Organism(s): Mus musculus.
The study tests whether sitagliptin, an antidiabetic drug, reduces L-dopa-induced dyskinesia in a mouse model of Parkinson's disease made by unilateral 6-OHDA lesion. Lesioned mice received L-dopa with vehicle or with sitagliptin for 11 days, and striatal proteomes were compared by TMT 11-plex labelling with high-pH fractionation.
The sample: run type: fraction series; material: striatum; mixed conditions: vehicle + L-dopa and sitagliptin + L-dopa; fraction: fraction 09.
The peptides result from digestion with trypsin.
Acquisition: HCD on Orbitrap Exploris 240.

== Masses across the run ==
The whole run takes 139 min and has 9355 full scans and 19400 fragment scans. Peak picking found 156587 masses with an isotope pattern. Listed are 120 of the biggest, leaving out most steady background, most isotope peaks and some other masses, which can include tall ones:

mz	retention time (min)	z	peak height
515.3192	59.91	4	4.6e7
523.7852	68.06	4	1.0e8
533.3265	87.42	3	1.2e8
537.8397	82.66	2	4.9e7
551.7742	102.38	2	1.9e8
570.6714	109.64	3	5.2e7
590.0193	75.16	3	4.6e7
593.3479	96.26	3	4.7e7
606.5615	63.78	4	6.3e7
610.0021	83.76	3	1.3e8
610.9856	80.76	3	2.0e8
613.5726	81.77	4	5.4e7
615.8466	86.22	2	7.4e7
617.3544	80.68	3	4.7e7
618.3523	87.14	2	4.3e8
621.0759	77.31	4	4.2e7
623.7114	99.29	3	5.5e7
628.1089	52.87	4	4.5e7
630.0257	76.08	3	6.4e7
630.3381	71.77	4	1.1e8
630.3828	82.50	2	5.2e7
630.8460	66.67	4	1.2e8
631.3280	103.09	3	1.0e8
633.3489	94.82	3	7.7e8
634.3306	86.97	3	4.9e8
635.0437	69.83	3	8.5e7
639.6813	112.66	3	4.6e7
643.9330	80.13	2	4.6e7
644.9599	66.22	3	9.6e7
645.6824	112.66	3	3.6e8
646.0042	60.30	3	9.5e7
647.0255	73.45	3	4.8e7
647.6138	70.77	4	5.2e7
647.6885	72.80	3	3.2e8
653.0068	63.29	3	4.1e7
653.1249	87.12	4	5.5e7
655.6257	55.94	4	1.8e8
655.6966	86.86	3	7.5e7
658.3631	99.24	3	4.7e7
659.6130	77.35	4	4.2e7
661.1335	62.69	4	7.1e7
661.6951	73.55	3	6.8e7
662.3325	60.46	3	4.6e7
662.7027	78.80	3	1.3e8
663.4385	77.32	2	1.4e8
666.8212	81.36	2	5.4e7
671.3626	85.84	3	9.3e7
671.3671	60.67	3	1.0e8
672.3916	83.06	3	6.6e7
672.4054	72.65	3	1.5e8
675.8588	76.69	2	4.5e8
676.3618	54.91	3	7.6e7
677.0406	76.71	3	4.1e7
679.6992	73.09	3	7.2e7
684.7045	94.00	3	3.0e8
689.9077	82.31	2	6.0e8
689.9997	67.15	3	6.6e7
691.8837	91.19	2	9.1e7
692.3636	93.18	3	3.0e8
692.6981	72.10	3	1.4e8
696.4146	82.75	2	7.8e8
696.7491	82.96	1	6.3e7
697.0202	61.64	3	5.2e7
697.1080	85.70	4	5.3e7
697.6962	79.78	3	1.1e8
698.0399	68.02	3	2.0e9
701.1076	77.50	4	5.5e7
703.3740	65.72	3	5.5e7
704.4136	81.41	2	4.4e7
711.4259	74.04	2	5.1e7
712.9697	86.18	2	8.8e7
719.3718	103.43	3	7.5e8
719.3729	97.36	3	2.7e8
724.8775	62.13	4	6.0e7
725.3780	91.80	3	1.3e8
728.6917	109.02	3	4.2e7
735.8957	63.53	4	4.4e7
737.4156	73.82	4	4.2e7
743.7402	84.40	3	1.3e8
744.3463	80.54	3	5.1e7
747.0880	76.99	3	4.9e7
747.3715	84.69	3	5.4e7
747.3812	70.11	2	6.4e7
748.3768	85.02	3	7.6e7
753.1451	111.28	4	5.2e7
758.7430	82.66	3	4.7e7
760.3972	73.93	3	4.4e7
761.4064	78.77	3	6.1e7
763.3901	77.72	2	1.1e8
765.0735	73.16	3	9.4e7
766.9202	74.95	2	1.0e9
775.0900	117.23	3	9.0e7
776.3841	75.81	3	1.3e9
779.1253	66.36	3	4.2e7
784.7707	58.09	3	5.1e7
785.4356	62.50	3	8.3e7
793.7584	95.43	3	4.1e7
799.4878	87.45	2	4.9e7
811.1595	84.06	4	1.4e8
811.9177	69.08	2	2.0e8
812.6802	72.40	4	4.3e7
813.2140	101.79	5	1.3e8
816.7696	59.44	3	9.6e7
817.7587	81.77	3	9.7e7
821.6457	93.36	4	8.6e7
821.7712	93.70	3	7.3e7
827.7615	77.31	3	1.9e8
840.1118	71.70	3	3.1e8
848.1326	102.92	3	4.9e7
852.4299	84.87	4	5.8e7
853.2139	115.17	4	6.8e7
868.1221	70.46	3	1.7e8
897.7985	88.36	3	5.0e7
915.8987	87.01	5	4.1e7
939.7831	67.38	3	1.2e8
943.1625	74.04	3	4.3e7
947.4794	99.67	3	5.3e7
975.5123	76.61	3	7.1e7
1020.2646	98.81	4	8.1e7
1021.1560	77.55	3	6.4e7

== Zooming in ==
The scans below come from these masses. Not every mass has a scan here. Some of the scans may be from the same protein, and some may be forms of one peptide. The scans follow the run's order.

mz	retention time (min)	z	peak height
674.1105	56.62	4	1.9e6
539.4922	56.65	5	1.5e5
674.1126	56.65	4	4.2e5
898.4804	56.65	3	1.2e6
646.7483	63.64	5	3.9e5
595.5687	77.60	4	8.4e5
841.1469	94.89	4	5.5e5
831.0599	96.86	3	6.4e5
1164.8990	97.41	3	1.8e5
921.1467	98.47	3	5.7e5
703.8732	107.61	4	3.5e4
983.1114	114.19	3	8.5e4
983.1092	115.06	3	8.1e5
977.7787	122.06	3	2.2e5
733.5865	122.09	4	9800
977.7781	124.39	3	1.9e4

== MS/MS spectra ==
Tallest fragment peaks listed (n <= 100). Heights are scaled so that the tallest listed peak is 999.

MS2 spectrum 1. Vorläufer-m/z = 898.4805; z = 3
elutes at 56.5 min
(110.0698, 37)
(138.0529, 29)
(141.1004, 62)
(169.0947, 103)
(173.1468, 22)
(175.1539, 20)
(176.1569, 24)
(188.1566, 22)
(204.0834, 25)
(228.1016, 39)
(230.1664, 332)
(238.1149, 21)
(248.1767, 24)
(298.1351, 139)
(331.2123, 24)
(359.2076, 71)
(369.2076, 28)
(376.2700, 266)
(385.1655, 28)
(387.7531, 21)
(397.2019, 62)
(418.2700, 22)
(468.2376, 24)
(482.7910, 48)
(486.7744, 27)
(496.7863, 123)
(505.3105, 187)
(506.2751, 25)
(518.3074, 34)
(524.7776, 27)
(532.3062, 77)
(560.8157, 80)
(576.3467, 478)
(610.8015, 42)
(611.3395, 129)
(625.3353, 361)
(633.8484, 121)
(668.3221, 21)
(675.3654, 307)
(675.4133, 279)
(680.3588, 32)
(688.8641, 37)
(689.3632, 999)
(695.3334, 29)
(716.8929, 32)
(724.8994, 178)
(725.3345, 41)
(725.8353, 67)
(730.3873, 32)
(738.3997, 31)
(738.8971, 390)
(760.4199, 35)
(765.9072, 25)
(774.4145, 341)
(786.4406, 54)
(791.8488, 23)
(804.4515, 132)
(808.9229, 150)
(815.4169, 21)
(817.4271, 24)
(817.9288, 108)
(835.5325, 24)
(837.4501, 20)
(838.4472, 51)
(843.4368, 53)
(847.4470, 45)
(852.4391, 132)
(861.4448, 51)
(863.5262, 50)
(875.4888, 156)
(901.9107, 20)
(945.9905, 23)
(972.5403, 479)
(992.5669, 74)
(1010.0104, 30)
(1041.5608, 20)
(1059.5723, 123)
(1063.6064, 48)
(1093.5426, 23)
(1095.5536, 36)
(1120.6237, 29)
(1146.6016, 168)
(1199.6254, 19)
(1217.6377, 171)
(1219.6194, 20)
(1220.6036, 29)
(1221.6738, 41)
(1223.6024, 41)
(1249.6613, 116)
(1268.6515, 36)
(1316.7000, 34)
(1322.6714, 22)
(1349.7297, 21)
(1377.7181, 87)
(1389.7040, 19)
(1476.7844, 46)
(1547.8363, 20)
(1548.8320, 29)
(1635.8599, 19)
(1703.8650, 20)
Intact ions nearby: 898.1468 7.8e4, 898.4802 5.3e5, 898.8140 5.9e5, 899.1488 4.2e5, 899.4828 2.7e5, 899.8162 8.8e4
Possible sequences:
  (+229.16)-EFK(+229.16)EAGEQVASSPAEVAEK(+229.16), very high
Assigned peaks:
ion	m/z
int PA-CO	141.1004
int PA	169.0947
intact tag	230.1664
int PAE	298.1351
a1	331.2123
b1	359.2076
y1	376.2700
int SPAE	385.1655
int PAEV	397.2019
int PAEVA	468.2376
y7²⁺	486.7744
b4²⁺	496.7863
y2	505.3105
b2	506.2751
b5²⁺	532.3062
b6²⁺	560.8157
y3	576.3467
b7²⁺	625.3353
y4	675.4133
b8-H2O²⁺	680.3588
b8²⁺	689.3632
b9-NH3²⁺	730.3873
b9²⁺	738.8971
b10-NH3²⁺	765.9072
b10²⁺	774.4145
y5-H2O	786.4406
y5	804.4515
b11-H2O²⁺	808.9229
b11²⁺	817.9288
a3	835.5325
b12-H2O²⁺	852.4391
b12²⁺	861.4448
b3	863.5262
y6	875.4888
y7	972.5403
b4	992.5669
b15²⁺	1010.0104
y8-H2O	1041.5608
y8	1059.5723
b5	1063.6064
b6	1120.6237
y9	1146.6016
y10-H2O	1199.6254
y10	1217.6377
a7	1221.6738
b7	1249.6613
y11	1316.7000
a8	1349.7297
b8	1377.7181
b9	1476.7844
b10	1547.8363
b10 13C	1548.8320
b12-H2O	1703.8650

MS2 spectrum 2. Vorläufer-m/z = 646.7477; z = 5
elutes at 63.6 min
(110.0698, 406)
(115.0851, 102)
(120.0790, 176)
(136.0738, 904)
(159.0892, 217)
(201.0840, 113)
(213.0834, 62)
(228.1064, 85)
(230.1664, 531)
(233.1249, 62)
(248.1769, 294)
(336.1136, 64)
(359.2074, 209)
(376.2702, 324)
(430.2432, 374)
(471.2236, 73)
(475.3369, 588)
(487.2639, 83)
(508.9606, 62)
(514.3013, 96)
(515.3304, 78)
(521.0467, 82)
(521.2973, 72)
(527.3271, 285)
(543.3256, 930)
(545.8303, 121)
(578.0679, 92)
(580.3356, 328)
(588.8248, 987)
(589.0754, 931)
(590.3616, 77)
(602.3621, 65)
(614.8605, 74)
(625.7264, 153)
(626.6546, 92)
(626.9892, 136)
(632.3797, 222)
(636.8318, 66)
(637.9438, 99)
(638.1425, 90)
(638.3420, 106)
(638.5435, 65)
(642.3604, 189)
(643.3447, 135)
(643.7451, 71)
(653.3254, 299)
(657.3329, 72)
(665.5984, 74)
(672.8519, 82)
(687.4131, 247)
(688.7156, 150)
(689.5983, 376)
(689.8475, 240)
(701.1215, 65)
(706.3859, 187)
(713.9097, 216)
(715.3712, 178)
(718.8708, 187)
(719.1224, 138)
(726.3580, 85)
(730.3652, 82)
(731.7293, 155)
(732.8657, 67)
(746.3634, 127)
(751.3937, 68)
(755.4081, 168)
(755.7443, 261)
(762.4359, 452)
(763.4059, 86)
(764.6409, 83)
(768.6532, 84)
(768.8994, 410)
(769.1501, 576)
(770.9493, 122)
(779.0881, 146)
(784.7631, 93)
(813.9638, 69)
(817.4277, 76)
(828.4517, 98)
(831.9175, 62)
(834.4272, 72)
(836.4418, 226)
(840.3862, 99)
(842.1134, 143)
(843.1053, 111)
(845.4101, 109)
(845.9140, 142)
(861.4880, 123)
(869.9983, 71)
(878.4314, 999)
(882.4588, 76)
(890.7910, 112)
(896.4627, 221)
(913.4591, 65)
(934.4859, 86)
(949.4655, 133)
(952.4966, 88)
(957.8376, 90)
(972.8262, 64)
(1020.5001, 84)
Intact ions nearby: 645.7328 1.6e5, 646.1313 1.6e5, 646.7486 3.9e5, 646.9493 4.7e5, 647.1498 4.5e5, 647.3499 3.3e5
Possible sequences:
  (+229.16)-EALYGDAAERWPTPYARPLRPDVK(+229.16), very high
Assigned peaks:
ion	m/z
imm. Y	136.0738
imm. W	159.0892
int AE	201.0840
int PD	213.0834
intact tag	230.1664
int YGD	336.1136
b1	359.2074
y1	376.2702
b2	430.2432
y2	475.3369
y11³⁺	514.3013
a3	515.3304
y7²⁺	527.3271
b3	543.3256
y13³⁺	580.3356
y3	590.3616
y9-NH3²⁺	632.3797
y14³⁺	642.3604
precursor-NH3⁵⁺	643.3447
b10²⁺	653.3254
y4	687.4131
b4	706.3859
y10-NH3²⁺	713.9097
b17³⁺	726.3580
b11²⁺	746.3634
y11-NH3²⁺	762.4359
b5	763.4059
y11²⁺	770.9493
y18³⁺	784.7631
y20³⁺	842.1134
b13²⁺	845.4101
b13²⁺ 13C	845.9140
y13-NH3²⁺	861.4880
y13²⁺	869.9983
b6	878.4314
y21³⁺	896.4627
b7	949.4655
y23³⁺	957.8376
b8	1020.5001

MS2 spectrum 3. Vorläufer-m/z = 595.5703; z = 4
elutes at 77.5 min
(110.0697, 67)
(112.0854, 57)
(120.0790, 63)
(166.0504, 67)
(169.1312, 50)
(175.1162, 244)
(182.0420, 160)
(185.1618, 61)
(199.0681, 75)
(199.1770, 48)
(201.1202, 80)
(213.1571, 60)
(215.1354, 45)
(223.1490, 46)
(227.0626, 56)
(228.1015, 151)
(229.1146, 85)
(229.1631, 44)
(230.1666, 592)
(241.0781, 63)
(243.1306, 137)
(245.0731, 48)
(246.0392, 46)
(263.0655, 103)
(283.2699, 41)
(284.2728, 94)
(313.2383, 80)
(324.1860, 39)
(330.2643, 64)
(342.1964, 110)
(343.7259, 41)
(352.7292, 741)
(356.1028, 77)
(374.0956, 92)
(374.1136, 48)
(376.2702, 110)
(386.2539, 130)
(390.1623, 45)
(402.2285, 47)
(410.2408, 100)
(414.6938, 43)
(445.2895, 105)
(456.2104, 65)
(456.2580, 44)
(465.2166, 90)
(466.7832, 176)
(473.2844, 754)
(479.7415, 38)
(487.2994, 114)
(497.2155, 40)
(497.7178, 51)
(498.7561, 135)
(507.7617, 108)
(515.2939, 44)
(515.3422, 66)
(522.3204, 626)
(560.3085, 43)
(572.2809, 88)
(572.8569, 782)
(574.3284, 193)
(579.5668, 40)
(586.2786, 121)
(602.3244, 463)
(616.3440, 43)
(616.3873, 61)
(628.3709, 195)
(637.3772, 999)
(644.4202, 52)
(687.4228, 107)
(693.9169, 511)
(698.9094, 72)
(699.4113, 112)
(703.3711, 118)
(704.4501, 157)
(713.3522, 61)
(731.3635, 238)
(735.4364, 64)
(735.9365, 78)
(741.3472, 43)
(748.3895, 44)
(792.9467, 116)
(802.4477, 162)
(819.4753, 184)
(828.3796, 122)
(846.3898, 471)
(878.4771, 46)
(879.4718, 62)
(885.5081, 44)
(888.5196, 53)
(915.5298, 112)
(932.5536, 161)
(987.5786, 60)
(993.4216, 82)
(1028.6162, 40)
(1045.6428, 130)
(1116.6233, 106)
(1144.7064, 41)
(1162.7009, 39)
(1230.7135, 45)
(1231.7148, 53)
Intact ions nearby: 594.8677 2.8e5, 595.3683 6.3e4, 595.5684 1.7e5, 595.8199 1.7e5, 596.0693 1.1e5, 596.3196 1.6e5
Possible sequences:
  DK(+229.16)EEDM(+15.99)LEVLLDATK(+229.16)R, very high
Assigned peaks:
ion	m/z
imm. R-NH3	112.0854
y1	175.1162
int VL-CO	185.1618
int EV-CO	201.1202
int VL	213.1571
int LE-CO	215.1354
int ED-H2O	227.0626
int EV	229.1146
intact tag	230.1666
int LE	243.1306
int ED	245.0731
int DM(+15.99)	263.0655
int LEV-H2O	324.1860
int LEV	342.1964
y4-H2O²⁺	343.7259
y4²⁺	352.7292
int EED-H2O	356.1028
int EED	374.1136
int M(+15.99)LE	390.1623
y5²⁺	410.2408
b5-H2O²⁺	414.6938
a2	445.2895
b2-NH3	456.2580
y6²⁺	466.7832
b2	473.2844
int K(+229.16)E	487.2994
b6²⁺	497.2155
b6²⁺ 13C	497.7178
y2-NH3	515.3422
y8²⁺	572.8569
a3	574.3284
precursor-CH4SO⁴⁺	579.5668
b3	602.3244
int K(+229.16)EE	616.3440
y3-NH3	616.3873
y9-H2O²⁺	628.3709
y9²⁺	637.3772
y4-NH3	687.4228
y10²⁺	693.9169
a4	703.3711
y4	704.4501
b4-H2O	713.3522
b4	731.3635
y5-NH3	802.4477
y5	819.4753
b5-H2O	828.3796
b5	846.3898
y6-NH3	915.5298
y6	932.5536
b6	993.4216
y7-NH3	1028.6162
y7	1045.6428
y8	1144.7064

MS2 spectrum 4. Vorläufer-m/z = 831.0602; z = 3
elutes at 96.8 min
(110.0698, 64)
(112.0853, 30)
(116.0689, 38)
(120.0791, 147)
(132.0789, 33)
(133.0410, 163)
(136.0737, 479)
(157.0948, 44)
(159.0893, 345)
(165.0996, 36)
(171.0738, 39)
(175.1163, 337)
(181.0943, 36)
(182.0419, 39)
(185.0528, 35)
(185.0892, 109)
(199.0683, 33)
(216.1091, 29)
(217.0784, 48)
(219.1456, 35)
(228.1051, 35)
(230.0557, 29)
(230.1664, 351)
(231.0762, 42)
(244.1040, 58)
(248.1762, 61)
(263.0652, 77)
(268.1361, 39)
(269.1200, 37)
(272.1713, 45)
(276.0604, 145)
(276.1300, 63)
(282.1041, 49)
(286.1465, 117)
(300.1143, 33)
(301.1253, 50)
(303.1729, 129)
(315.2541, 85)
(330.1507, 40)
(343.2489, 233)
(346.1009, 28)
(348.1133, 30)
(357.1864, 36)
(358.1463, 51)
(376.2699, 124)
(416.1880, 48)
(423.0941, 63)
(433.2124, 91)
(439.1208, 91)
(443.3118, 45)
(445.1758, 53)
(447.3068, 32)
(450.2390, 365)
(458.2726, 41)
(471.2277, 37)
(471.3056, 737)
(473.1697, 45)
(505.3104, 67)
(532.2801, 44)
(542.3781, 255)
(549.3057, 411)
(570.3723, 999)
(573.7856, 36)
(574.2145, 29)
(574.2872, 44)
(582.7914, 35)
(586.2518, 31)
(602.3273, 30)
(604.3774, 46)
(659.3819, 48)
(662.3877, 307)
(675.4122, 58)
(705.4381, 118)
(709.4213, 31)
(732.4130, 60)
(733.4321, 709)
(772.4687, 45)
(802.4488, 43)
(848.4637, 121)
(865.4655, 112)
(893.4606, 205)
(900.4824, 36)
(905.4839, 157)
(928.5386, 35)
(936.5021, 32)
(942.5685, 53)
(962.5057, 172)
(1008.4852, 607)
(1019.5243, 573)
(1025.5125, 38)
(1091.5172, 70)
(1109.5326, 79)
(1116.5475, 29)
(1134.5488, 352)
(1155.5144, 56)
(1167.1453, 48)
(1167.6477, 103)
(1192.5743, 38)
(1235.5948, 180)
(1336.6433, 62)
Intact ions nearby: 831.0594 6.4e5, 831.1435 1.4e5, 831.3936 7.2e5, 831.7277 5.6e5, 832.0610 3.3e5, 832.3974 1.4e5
Possible sequences:
  (+229.16)-LQVYC(+57.02)DM(+15.99)TTDGGGWIVFQR, very high
Assigned peaks:
ion	m/z
imm. R-NH3	112.0853
imm. F	120.0791
imm. C(cam)	133.0410
imm. Y	136.0737
imm. W	159.0893
y1	175.1163
int TD-H2O	199.0683
int GW-CO	216.1091
int TD	217.0784
intact tag	230.1664
int GW	244.1040
int DM(+15.99)	263.0652
int C(+57.02)D	276.0604
int FQ	276.1300
y2-NH3	286.1465
int GGW	301.1253
y2	303.1729
a1	315.2541
b1	343.2489
int GWI	357.1864
int GGGW	358.1463
int C(+57.02)DM(+15.99)	423.0941
y3-NH3	433.2124
int YC(+57.02)D	439.1208
a2	443.3118
y3	450.2390
b2	471.3056
y4-NH3	532.2801
a3	542.3781
y4	549.3057
b3	570.3723
y5	662.3877
a4	705.4381
b4	733.4321
y6	848.4637
a5	865.4655
b5	893.4606
y7	905.4839
y8	962.5057
b6	1008.4852
y9	1019.5243
b7-CH4SO	1091.5172
y10-H2O	1116.5475
y10	1134.5488
b7	1155.5144
b8-CH4SO	1192.5743
y11	1235.5948
y12	1336.6433

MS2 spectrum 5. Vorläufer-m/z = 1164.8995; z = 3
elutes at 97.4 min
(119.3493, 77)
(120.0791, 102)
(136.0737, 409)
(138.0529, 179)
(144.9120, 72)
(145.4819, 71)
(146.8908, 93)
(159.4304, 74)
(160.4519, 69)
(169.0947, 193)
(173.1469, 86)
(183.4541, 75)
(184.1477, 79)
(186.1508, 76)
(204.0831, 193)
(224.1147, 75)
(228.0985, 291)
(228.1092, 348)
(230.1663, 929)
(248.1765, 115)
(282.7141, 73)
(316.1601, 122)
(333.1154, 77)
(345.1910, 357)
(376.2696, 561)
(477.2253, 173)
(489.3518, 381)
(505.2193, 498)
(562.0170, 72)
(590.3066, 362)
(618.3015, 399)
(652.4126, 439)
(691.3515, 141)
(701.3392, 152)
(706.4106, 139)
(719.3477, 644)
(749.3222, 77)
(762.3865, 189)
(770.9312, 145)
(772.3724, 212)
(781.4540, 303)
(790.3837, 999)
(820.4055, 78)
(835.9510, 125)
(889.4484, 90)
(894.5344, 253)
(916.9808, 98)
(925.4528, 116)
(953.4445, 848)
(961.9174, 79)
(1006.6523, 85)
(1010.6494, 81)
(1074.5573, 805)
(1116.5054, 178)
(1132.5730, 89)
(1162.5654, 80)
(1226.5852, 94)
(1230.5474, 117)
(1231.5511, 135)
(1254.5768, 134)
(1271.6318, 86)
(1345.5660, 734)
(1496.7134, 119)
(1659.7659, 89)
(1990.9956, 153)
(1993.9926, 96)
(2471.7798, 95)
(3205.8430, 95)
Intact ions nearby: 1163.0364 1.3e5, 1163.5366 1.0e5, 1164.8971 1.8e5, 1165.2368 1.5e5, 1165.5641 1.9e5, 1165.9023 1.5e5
Possible sequences:
  (+229.16)-DC(+57.02)LTAYYNDPAFYEEC(+57.02)K(+229.16)LEYLK(+229.16), very high
Assigned peaks:
ion	m/z
imm. F	120.0791
imm. Y	136.0737
int PA	169.0947
intact tag	230.1663
int PAF	316.1601
b1	345.1910
y1	376.2696
a2	477.2253
y2	489.3518
b2	505.2193
a3	590.3066
b3	618.3015
y3	652.4126
a4	691.3515
b4-H2O	701.3392
y7²⁺	706.4106
b4	719.3477
a5	762.3865
y8²⁺	770.9312
b5-H2O	772.3724
y4	781.4540
b5	790.3837
y5	894.5344
y10²⁺	916.9808
a6	925.4528
b6	953.4445
y13²⁺	1074.5573
b7	1116.5054
b8	1230.5474
b8 13C	1231.5511
b9	1345.5660

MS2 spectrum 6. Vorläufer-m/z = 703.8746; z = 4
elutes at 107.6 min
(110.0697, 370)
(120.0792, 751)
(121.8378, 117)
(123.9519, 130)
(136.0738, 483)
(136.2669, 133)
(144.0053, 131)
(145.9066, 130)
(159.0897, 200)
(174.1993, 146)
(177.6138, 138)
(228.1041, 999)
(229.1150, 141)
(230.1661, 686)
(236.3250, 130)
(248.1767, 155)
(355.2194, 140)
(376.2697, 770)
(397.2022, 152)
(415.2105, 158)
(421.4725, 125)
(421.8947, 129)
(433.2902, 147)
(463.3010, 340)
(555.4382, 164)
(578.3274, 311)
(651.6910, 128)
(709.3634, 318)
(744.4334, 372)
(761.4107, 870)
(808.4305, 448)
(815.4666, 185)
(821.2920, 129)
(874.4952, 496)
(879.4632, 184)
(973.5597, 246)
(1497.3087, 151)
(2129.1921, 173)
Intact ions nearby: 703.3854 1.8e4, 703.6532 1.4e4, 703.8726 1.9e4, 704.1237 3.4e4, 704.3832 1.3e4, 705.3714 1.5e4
Possible sequences:
  (+229.16)-TTLTDLVPGTEYGVGISAVMN(+0.98)SK(+229.16), high
Assigned peaks:
ion	m/z
imm. Y	136.0738
int DL	229.1150
intact tag	230.1661
y1	376.2697
y2	463.3010
y3	578.3274
y4	709.3634
b5	761.4107
y5	808.4305
b6	874.4952
y6	879.4632
b7	973.5597

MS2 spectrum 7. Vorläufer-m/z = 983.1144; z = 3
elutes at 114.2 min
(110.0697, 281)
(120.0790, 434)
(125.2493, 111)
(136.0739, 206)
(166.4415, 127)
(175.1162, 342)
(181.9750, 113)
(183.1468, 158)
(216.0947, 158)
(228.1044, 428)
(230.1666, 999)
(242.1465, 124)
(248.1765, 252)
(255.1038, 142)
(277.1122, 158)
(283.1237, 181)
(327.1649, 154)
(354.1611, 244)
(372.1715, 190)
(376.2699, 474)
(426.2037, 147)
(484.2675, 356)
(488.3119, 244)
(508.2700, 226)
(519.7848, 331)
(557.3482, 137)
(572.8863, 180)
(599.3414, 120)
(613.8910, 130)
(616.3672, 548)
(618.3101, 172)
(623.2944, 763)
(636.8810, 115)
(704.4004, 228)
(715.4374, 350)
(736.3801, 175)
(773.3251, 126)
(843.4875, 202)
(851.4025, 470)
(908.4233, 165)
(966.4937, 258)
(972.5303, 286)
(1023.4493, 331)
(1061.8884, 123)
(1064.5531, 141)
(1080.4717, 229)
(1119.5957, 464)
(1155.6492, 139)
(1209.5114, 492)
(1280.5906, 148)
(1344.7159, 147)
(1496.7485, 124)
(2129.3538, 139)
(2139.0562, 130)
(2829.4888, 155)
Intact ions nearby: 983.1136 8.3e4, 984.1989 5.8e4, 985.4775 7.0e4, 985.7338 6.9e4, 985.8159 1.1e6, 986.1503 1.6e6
Possible sequences:
  (+229.16)-MFDLN(+0.98)GDGEVDM(+15.99)EEFEQVQSIIR, very high
Assigned peaks:
ion	m/z
imm. F	120.0790
y1	175.1162
int QS	216.0947
intact tag	230.1666
int EF	277.1122
y4	488.3119
b2	508.2700
y5-NH3	599.3414
y5	616.3672
b3	623.2944
y6	715.4374
b4	736.3801
y7	843.4875
b5	851.4025
b6	908.4233
y8	972.5303
b7	1023.4493
b8	1080.4717
y9	1119.5957
b9	1209.5114

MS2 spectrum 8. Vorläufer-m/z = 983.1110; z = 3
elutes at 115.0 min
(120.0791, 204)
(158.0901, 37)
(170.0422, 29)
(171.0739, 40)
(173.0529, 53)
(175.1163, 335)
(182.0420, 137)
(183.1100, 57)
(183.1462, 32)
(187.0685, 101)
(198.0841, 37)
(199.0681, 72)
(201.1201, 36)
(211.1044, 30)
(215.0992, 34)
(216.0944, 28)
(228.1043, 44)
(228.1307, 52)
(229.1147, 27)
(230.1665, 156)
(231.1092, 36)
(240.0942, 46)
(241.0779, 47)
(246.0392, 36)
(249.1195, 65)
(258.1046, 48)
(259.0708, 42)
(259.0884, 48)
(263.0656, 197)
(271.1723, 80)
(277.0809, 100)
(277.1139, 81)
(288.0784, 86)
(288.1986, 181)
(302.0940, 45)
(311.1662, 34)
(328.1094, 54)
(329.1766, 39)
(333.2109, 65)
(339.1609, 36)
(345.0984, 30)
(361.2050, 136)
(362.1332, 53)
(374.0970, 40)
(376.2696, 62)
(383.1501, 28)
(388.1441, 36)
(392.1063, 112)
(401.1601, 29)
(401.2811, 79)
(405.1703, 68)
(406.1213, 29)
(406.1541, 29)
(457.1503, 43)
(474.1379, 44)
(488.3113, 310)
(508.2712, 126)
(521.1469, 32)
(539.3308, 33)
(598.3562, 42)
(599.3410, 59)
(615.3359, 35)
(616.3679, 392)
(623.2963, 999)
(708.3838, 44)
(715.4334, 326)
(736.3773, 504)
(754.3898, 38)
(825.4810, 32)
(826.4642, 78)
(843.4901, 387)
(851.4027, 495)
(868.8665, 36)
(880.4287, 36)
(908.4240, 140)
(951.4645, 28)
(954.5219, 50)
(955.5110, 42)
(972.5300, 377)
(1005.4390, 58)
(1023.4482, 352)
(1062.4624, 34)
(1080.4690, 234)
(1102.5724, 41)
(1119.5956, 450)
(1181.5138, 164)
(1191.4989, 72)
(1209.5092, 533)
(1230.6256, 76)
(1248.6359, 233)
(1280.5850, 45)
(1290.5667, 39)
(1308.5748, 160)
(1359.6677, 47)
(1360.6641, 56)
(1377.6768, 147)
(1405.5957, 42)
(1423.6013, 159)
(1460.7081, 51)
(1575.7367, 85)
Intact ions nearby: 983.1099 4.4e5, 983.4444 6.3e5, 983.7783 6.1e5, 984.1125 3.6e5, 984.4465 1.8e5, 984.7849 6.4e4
Same precursor as scan 7. The peaks in common include that scan's b9, y1, y4, y5, y6, y7, y8 and y9.
Possible sequences:
  (+229.16)-MFDLN(+0.98)GDGEVDM(+15.99)EEFEQVQSIIR, very high
Assigned peaks:
ion	m/z
imm. F	120.0791
y1-NH3	158.0901
int N(+0.98)G	173.0529
y1	175.1163
int SI-H2O	183.1100
int GE	187.0685
int QS-H2O	198.0841
int SI	201.1201
int VD	215.0992
int QS	216.0944
int QV	228.1307
int DL	229.1147
intact tag	230.1665
int EQ-H2O	240.0942
int EE-H2O	241.0779
int EF-CO	249.1195
int EQ	258.1046
int M(+15.99)E-H2O	259.0708
int EE	259.0884
int DM(+15.99)	263.0656
y2-NH3	271.1723
int M(+15.99)E	277.0809
int EF	277.1139
int N(+0.98)GD	288.0784
y2	288.1986
int DGE	302.0940
int QSI-H2O	311.1662
int QSI	329.1766
a1	333.2109
int N(+0.98)GDG	345.0984
b1	361.2050
int VDM(+15.99)	362.1332
int DM(+15.99)E-H2O	374.0970
int EEF-H2O	388.1441
int DM(+15.99)E	392.1063
int DLN(+0.98)G	401.1601
y3	401.2811
int FEQ	405.1703
int M(+15.99)EE	406.1213
int EEF	406.1541
y4	488.3113
b2	508.2712
int DM(+15.99)EE	521.1469
y5-H2O	598.3562
y5-NH3	599.3410
y5	616.3679
b3	623.2963
a4	708.3838
y6	715.4334
b4	736.3773
y7-H2O	825.4810
y7-NH3	826.4642
y7	843.4901
b5	851.4027
a6	880.4287
b6	908.4240
y8-H2O	954.5219
y8-NH3	955.5110
y8	972.5300
b7-H2O	1005.4390
b7	1023.4482
b8-H2O	1062.4624
b8	1080.4690
y9-NH3	1102.5724
y9	1119.5956
a9	1181.5138
b9-H2O	1191.4989
b9	1209.5092
y10-H2O	1230.6256
y10	1248.6359
a10	1280.5850
b10-H2O	1290.5667
b10	1308.5748
y11-H2O	1359.6677
y11-H2O 13C	1360.6641
y11	1377.6768
b11-H2O	1405.5957
b11	1423.6013
y12-CH4SO	1460.7081
y13-CH4SO	1575.7367

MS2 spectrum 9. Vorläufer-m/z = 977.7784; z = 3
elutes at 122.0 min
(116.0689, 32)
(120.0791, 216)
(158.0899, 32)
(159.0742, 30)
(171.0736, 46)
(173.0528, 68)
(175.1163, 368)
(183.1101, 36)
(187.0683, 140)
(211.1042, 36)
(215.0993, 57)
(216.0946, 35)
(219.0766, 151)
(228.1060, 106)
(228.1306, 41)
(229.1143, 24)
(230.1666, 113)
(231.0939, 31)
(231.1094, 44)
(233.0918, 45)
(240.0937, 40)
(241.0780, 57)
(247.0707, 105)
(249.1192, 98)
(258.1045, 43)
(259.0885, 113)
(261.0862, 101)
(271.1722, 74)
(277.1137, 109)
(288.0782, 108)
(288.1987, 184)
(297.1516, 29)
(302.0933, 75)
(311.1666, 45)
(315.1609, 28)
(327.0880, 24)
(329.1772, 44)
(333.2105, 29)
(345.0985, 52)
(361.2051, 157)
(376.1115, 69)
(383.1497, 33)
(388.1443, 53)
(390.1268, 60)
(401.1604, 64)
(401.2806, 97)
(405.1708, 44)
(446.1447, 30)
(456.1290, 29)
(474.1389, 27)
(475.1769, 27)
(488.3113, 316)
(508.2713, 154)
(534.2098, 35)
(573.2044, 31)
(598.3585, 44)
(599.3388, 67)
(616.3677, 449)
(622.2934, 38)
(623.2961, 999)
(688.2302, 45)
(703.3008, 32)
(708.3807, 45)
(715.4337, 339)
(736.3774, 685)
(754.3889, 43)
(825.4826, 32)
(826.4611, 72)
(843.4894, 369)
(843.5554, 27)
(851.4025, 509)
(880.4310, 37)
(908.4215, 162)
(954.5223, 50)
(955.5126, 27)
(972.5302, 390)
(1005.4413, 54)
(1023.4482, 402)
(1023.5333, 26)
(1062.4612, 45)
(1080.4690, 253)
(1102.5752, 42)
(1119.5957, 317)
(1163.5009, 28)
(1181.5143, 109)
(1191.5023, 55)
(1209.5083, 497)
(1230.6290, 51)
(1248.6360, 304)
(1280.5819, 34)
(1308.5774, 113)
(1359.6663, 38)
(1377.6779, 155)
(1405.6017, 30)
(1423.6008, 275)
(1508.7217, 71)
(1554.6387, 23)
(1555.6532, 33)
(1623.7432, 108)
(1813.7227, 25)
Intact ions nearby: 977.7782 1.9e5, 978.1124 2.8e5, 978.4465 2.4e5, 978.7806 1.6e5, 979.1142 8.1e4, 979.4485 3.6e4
Against scan 8, this peptide measures about 16.00 Da lighter. Shared peaks include scan 8's y4, y5, y6, y7, y8, y9, y10 and y11.
Possible sequences:
  (+229.16)-MFDLN(+0.98)GDGEVDMEEFEQVQSIIR, very high
Assigned peaks:
ion	m/z
imm. F	120.0791
y1-NH3	158.0899
int GE-CO	159.0742
int N(+0.98)G	173.0528
y1	175.1163
int GE	187.0683
int VD	215.0993
int QS	216.0946
int DM-CO	219.0766
int QV	228.1306
int DL	229.1143
intact tag	230.1666
int EE-CO	231.0939
int ME-CO	233.0918
int EQ-H2O	240.0937
int EE-H2O	241.0780
int DM	247.0707
int EF-CO	249.1192
int EQ	258.1045
int EE	259.0885
int ME	261.0862
y2-NH3	271.1722
int EF	277.1137
int N(+0.98)GD	288.0782
y2	288.1987
int VQS-H2O	297.1516
int DGE	302.0933
int QSI-H2O	311.1666
int VQS	315.1609
int QSI	329.1772
a1	333.2105
int N(+0.98)GDG	345.0985
b1	361.2051
int DME	376.1115
int MEE	390.1268
int DLN(+0.98)G	401.1604
y3	401.2806
int FEQ	405.1708
int EVDM	475.1769
y4	488.3113
b2	508.2713
int EFEQ	534.2098
y5-H2O	598.3585
y5-NH3	599.3388
y5	616.3677
b3	623.2961
a4	708.3807
y6	715.4337
b4	736.3774
y7-H2O	825.4826
y7-NH3	826.4611
y7	843.4894
b5	851.4025
a6	880.4310
b6	908.4215
y8-H2O	954.5223
y8-NH3	955.5126
y8	972.5302
b7-H2O	1005.4413
b7	1023.4482
b8-H2O	1062.4612
b8	1080.4690
y9-NH3	1102.5752
y9	1119.5957
a9	1181.5143
b9-H2O	1191.5023
b9	1209.5083
y10-H2O	1230.6290
y10	1248.6360
a10	1280.5819
b10	1308.5774
y11-H2O	1359.6663
y11	1377.6779
b11-H2O	1405.6017
b11	1423.6008
y12	1508.7217
b12	1554.6387
b12 13C	1555.6532
y13	1623.7432

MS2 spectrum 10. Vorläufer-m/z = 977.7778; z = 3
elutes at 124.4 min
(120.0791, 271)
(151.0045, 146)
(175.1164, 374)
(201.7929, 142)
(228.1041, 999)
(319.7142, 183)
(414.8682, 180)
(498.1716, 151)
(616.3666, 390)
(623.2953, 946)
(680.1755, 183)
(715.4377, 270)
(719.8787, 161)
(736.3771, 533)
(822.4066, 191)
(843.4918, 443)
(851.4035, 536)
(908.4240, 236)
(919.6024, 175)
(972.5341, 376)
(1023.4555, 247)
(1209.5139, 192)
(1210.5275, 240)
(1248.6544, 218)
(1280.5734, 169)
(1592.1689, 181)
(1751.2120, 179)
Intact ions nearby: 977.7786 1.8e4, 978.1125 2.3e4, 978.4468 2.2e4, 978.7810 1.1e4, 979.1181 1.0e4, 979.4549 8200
Same precursor as scan 9, but 2 min later. Shared peaks include that scan's b7, b9, y1, y5, y6, y7, y8 and y10.
Possible sequences:
  (+229.16)-MFDLN(+0.98)GDGEVDMEEFEQVQSIIR, very high
Assigned peaks:
ion	m/z
imm. F	120.0791
y1	175.1164
y5	616.3666
b3	623.2953
y6	715.4377
b4	736.3771
y7	843.4918
b5	851.4035
b6	908.4240
y8	972.5341
b7	1023.4555
b9	1209.5139
b9 13C	1210.5275
y10	1248.6544

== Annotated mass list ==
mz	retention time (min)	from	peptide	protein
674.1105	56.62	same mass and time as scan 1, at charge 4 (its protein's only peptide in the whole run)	(+229.16)-EFK(+229.16)EAGEQVASSPAEVAEK(+229.16)	Hibadh (rests on one peptide)
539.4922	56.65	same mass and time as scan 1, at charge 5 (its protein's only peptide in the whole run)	(+229.16)-EFK(+229.16)EAGEQVASSPAEVAEK(+229.16)	Hibadh (rests on one peptide)
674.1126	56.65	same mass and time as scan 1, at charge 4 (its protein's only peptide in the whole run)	(+229.16)-EFK(+229.16)EAGEQVASSPAEVAEK(+229.16)	Hibadh (rests on one peptide)
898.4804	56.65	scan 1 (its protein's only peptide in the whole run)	(+229.16)-EFK(+229.16)EAGEQVASSPAEVAEK(+229.16)	Hibadh (rests on one peptide)
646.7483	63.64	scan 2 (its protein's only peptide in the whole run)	(+229.16)-EALYGDAAERWPTPYARPLRPDVK(+229.16)	Cacna1a (rests on one peptide)
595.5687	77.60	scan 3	DK(+229.16)EEDM(+15.99)LEVLLDATK(+229.16)R	Tnr
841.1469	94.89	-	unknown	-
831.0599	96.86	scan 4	(+229.16)-LQVYC(+57.02)DM(+15.99)TTDGGGWIVFQR	Tnr
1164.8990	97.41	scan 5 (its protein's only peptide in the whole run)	(+229.16)-DC(+57.02)LTAYYNDPAFYEEC(+57.02)K(+229.16)LEYLK(+229.16)	Cmc1 (rests on one peptide)
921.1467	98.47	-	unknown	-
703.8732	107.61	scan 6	(+229.16)-TTLTDLVPGTEYGVGISAVMN(+0.98)SK(+229.16)	Tnr
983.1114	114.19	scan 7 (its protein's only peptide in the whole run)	(+229.16)-MFDLN(+0.98)GDGEVDM(+15.99)EEFEQVQSIIR	Micu1 (rests on one peptide)
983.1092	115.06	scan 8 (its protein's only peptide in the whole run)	(+229.16)-MFDLN(+0.98)GDGEVDM(+15.99)EEFEQVQSIIR	Micu1 (rests on one peptide)
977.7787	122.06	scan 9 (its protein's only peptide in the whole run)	(+229.16)-MFDLN(+0.98)GDGEVDMEEFEQVQSIIR	Micu1 (rests on one peptide)
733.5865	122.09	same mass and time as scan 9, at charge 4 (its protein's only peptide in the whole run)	(+229.16)-MFDLN(+0.98)GDGEVDMEEFEQVQSIIR	Micu1 (rests on one peptide)
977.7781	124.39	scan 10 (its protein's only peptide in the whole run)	(+229.16)-MFDLN(+0.98)GDGEVDMEEFEQVQSIIR	Micu1 (rests on one peptide)

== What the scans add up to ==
- Scans 3, 4 and 6: 3 peptides of Tenascin-R (Tnr, Q8BYI9). These scans cover residues 651-673, 812-827 and 1164-1182 of its 1358 residues.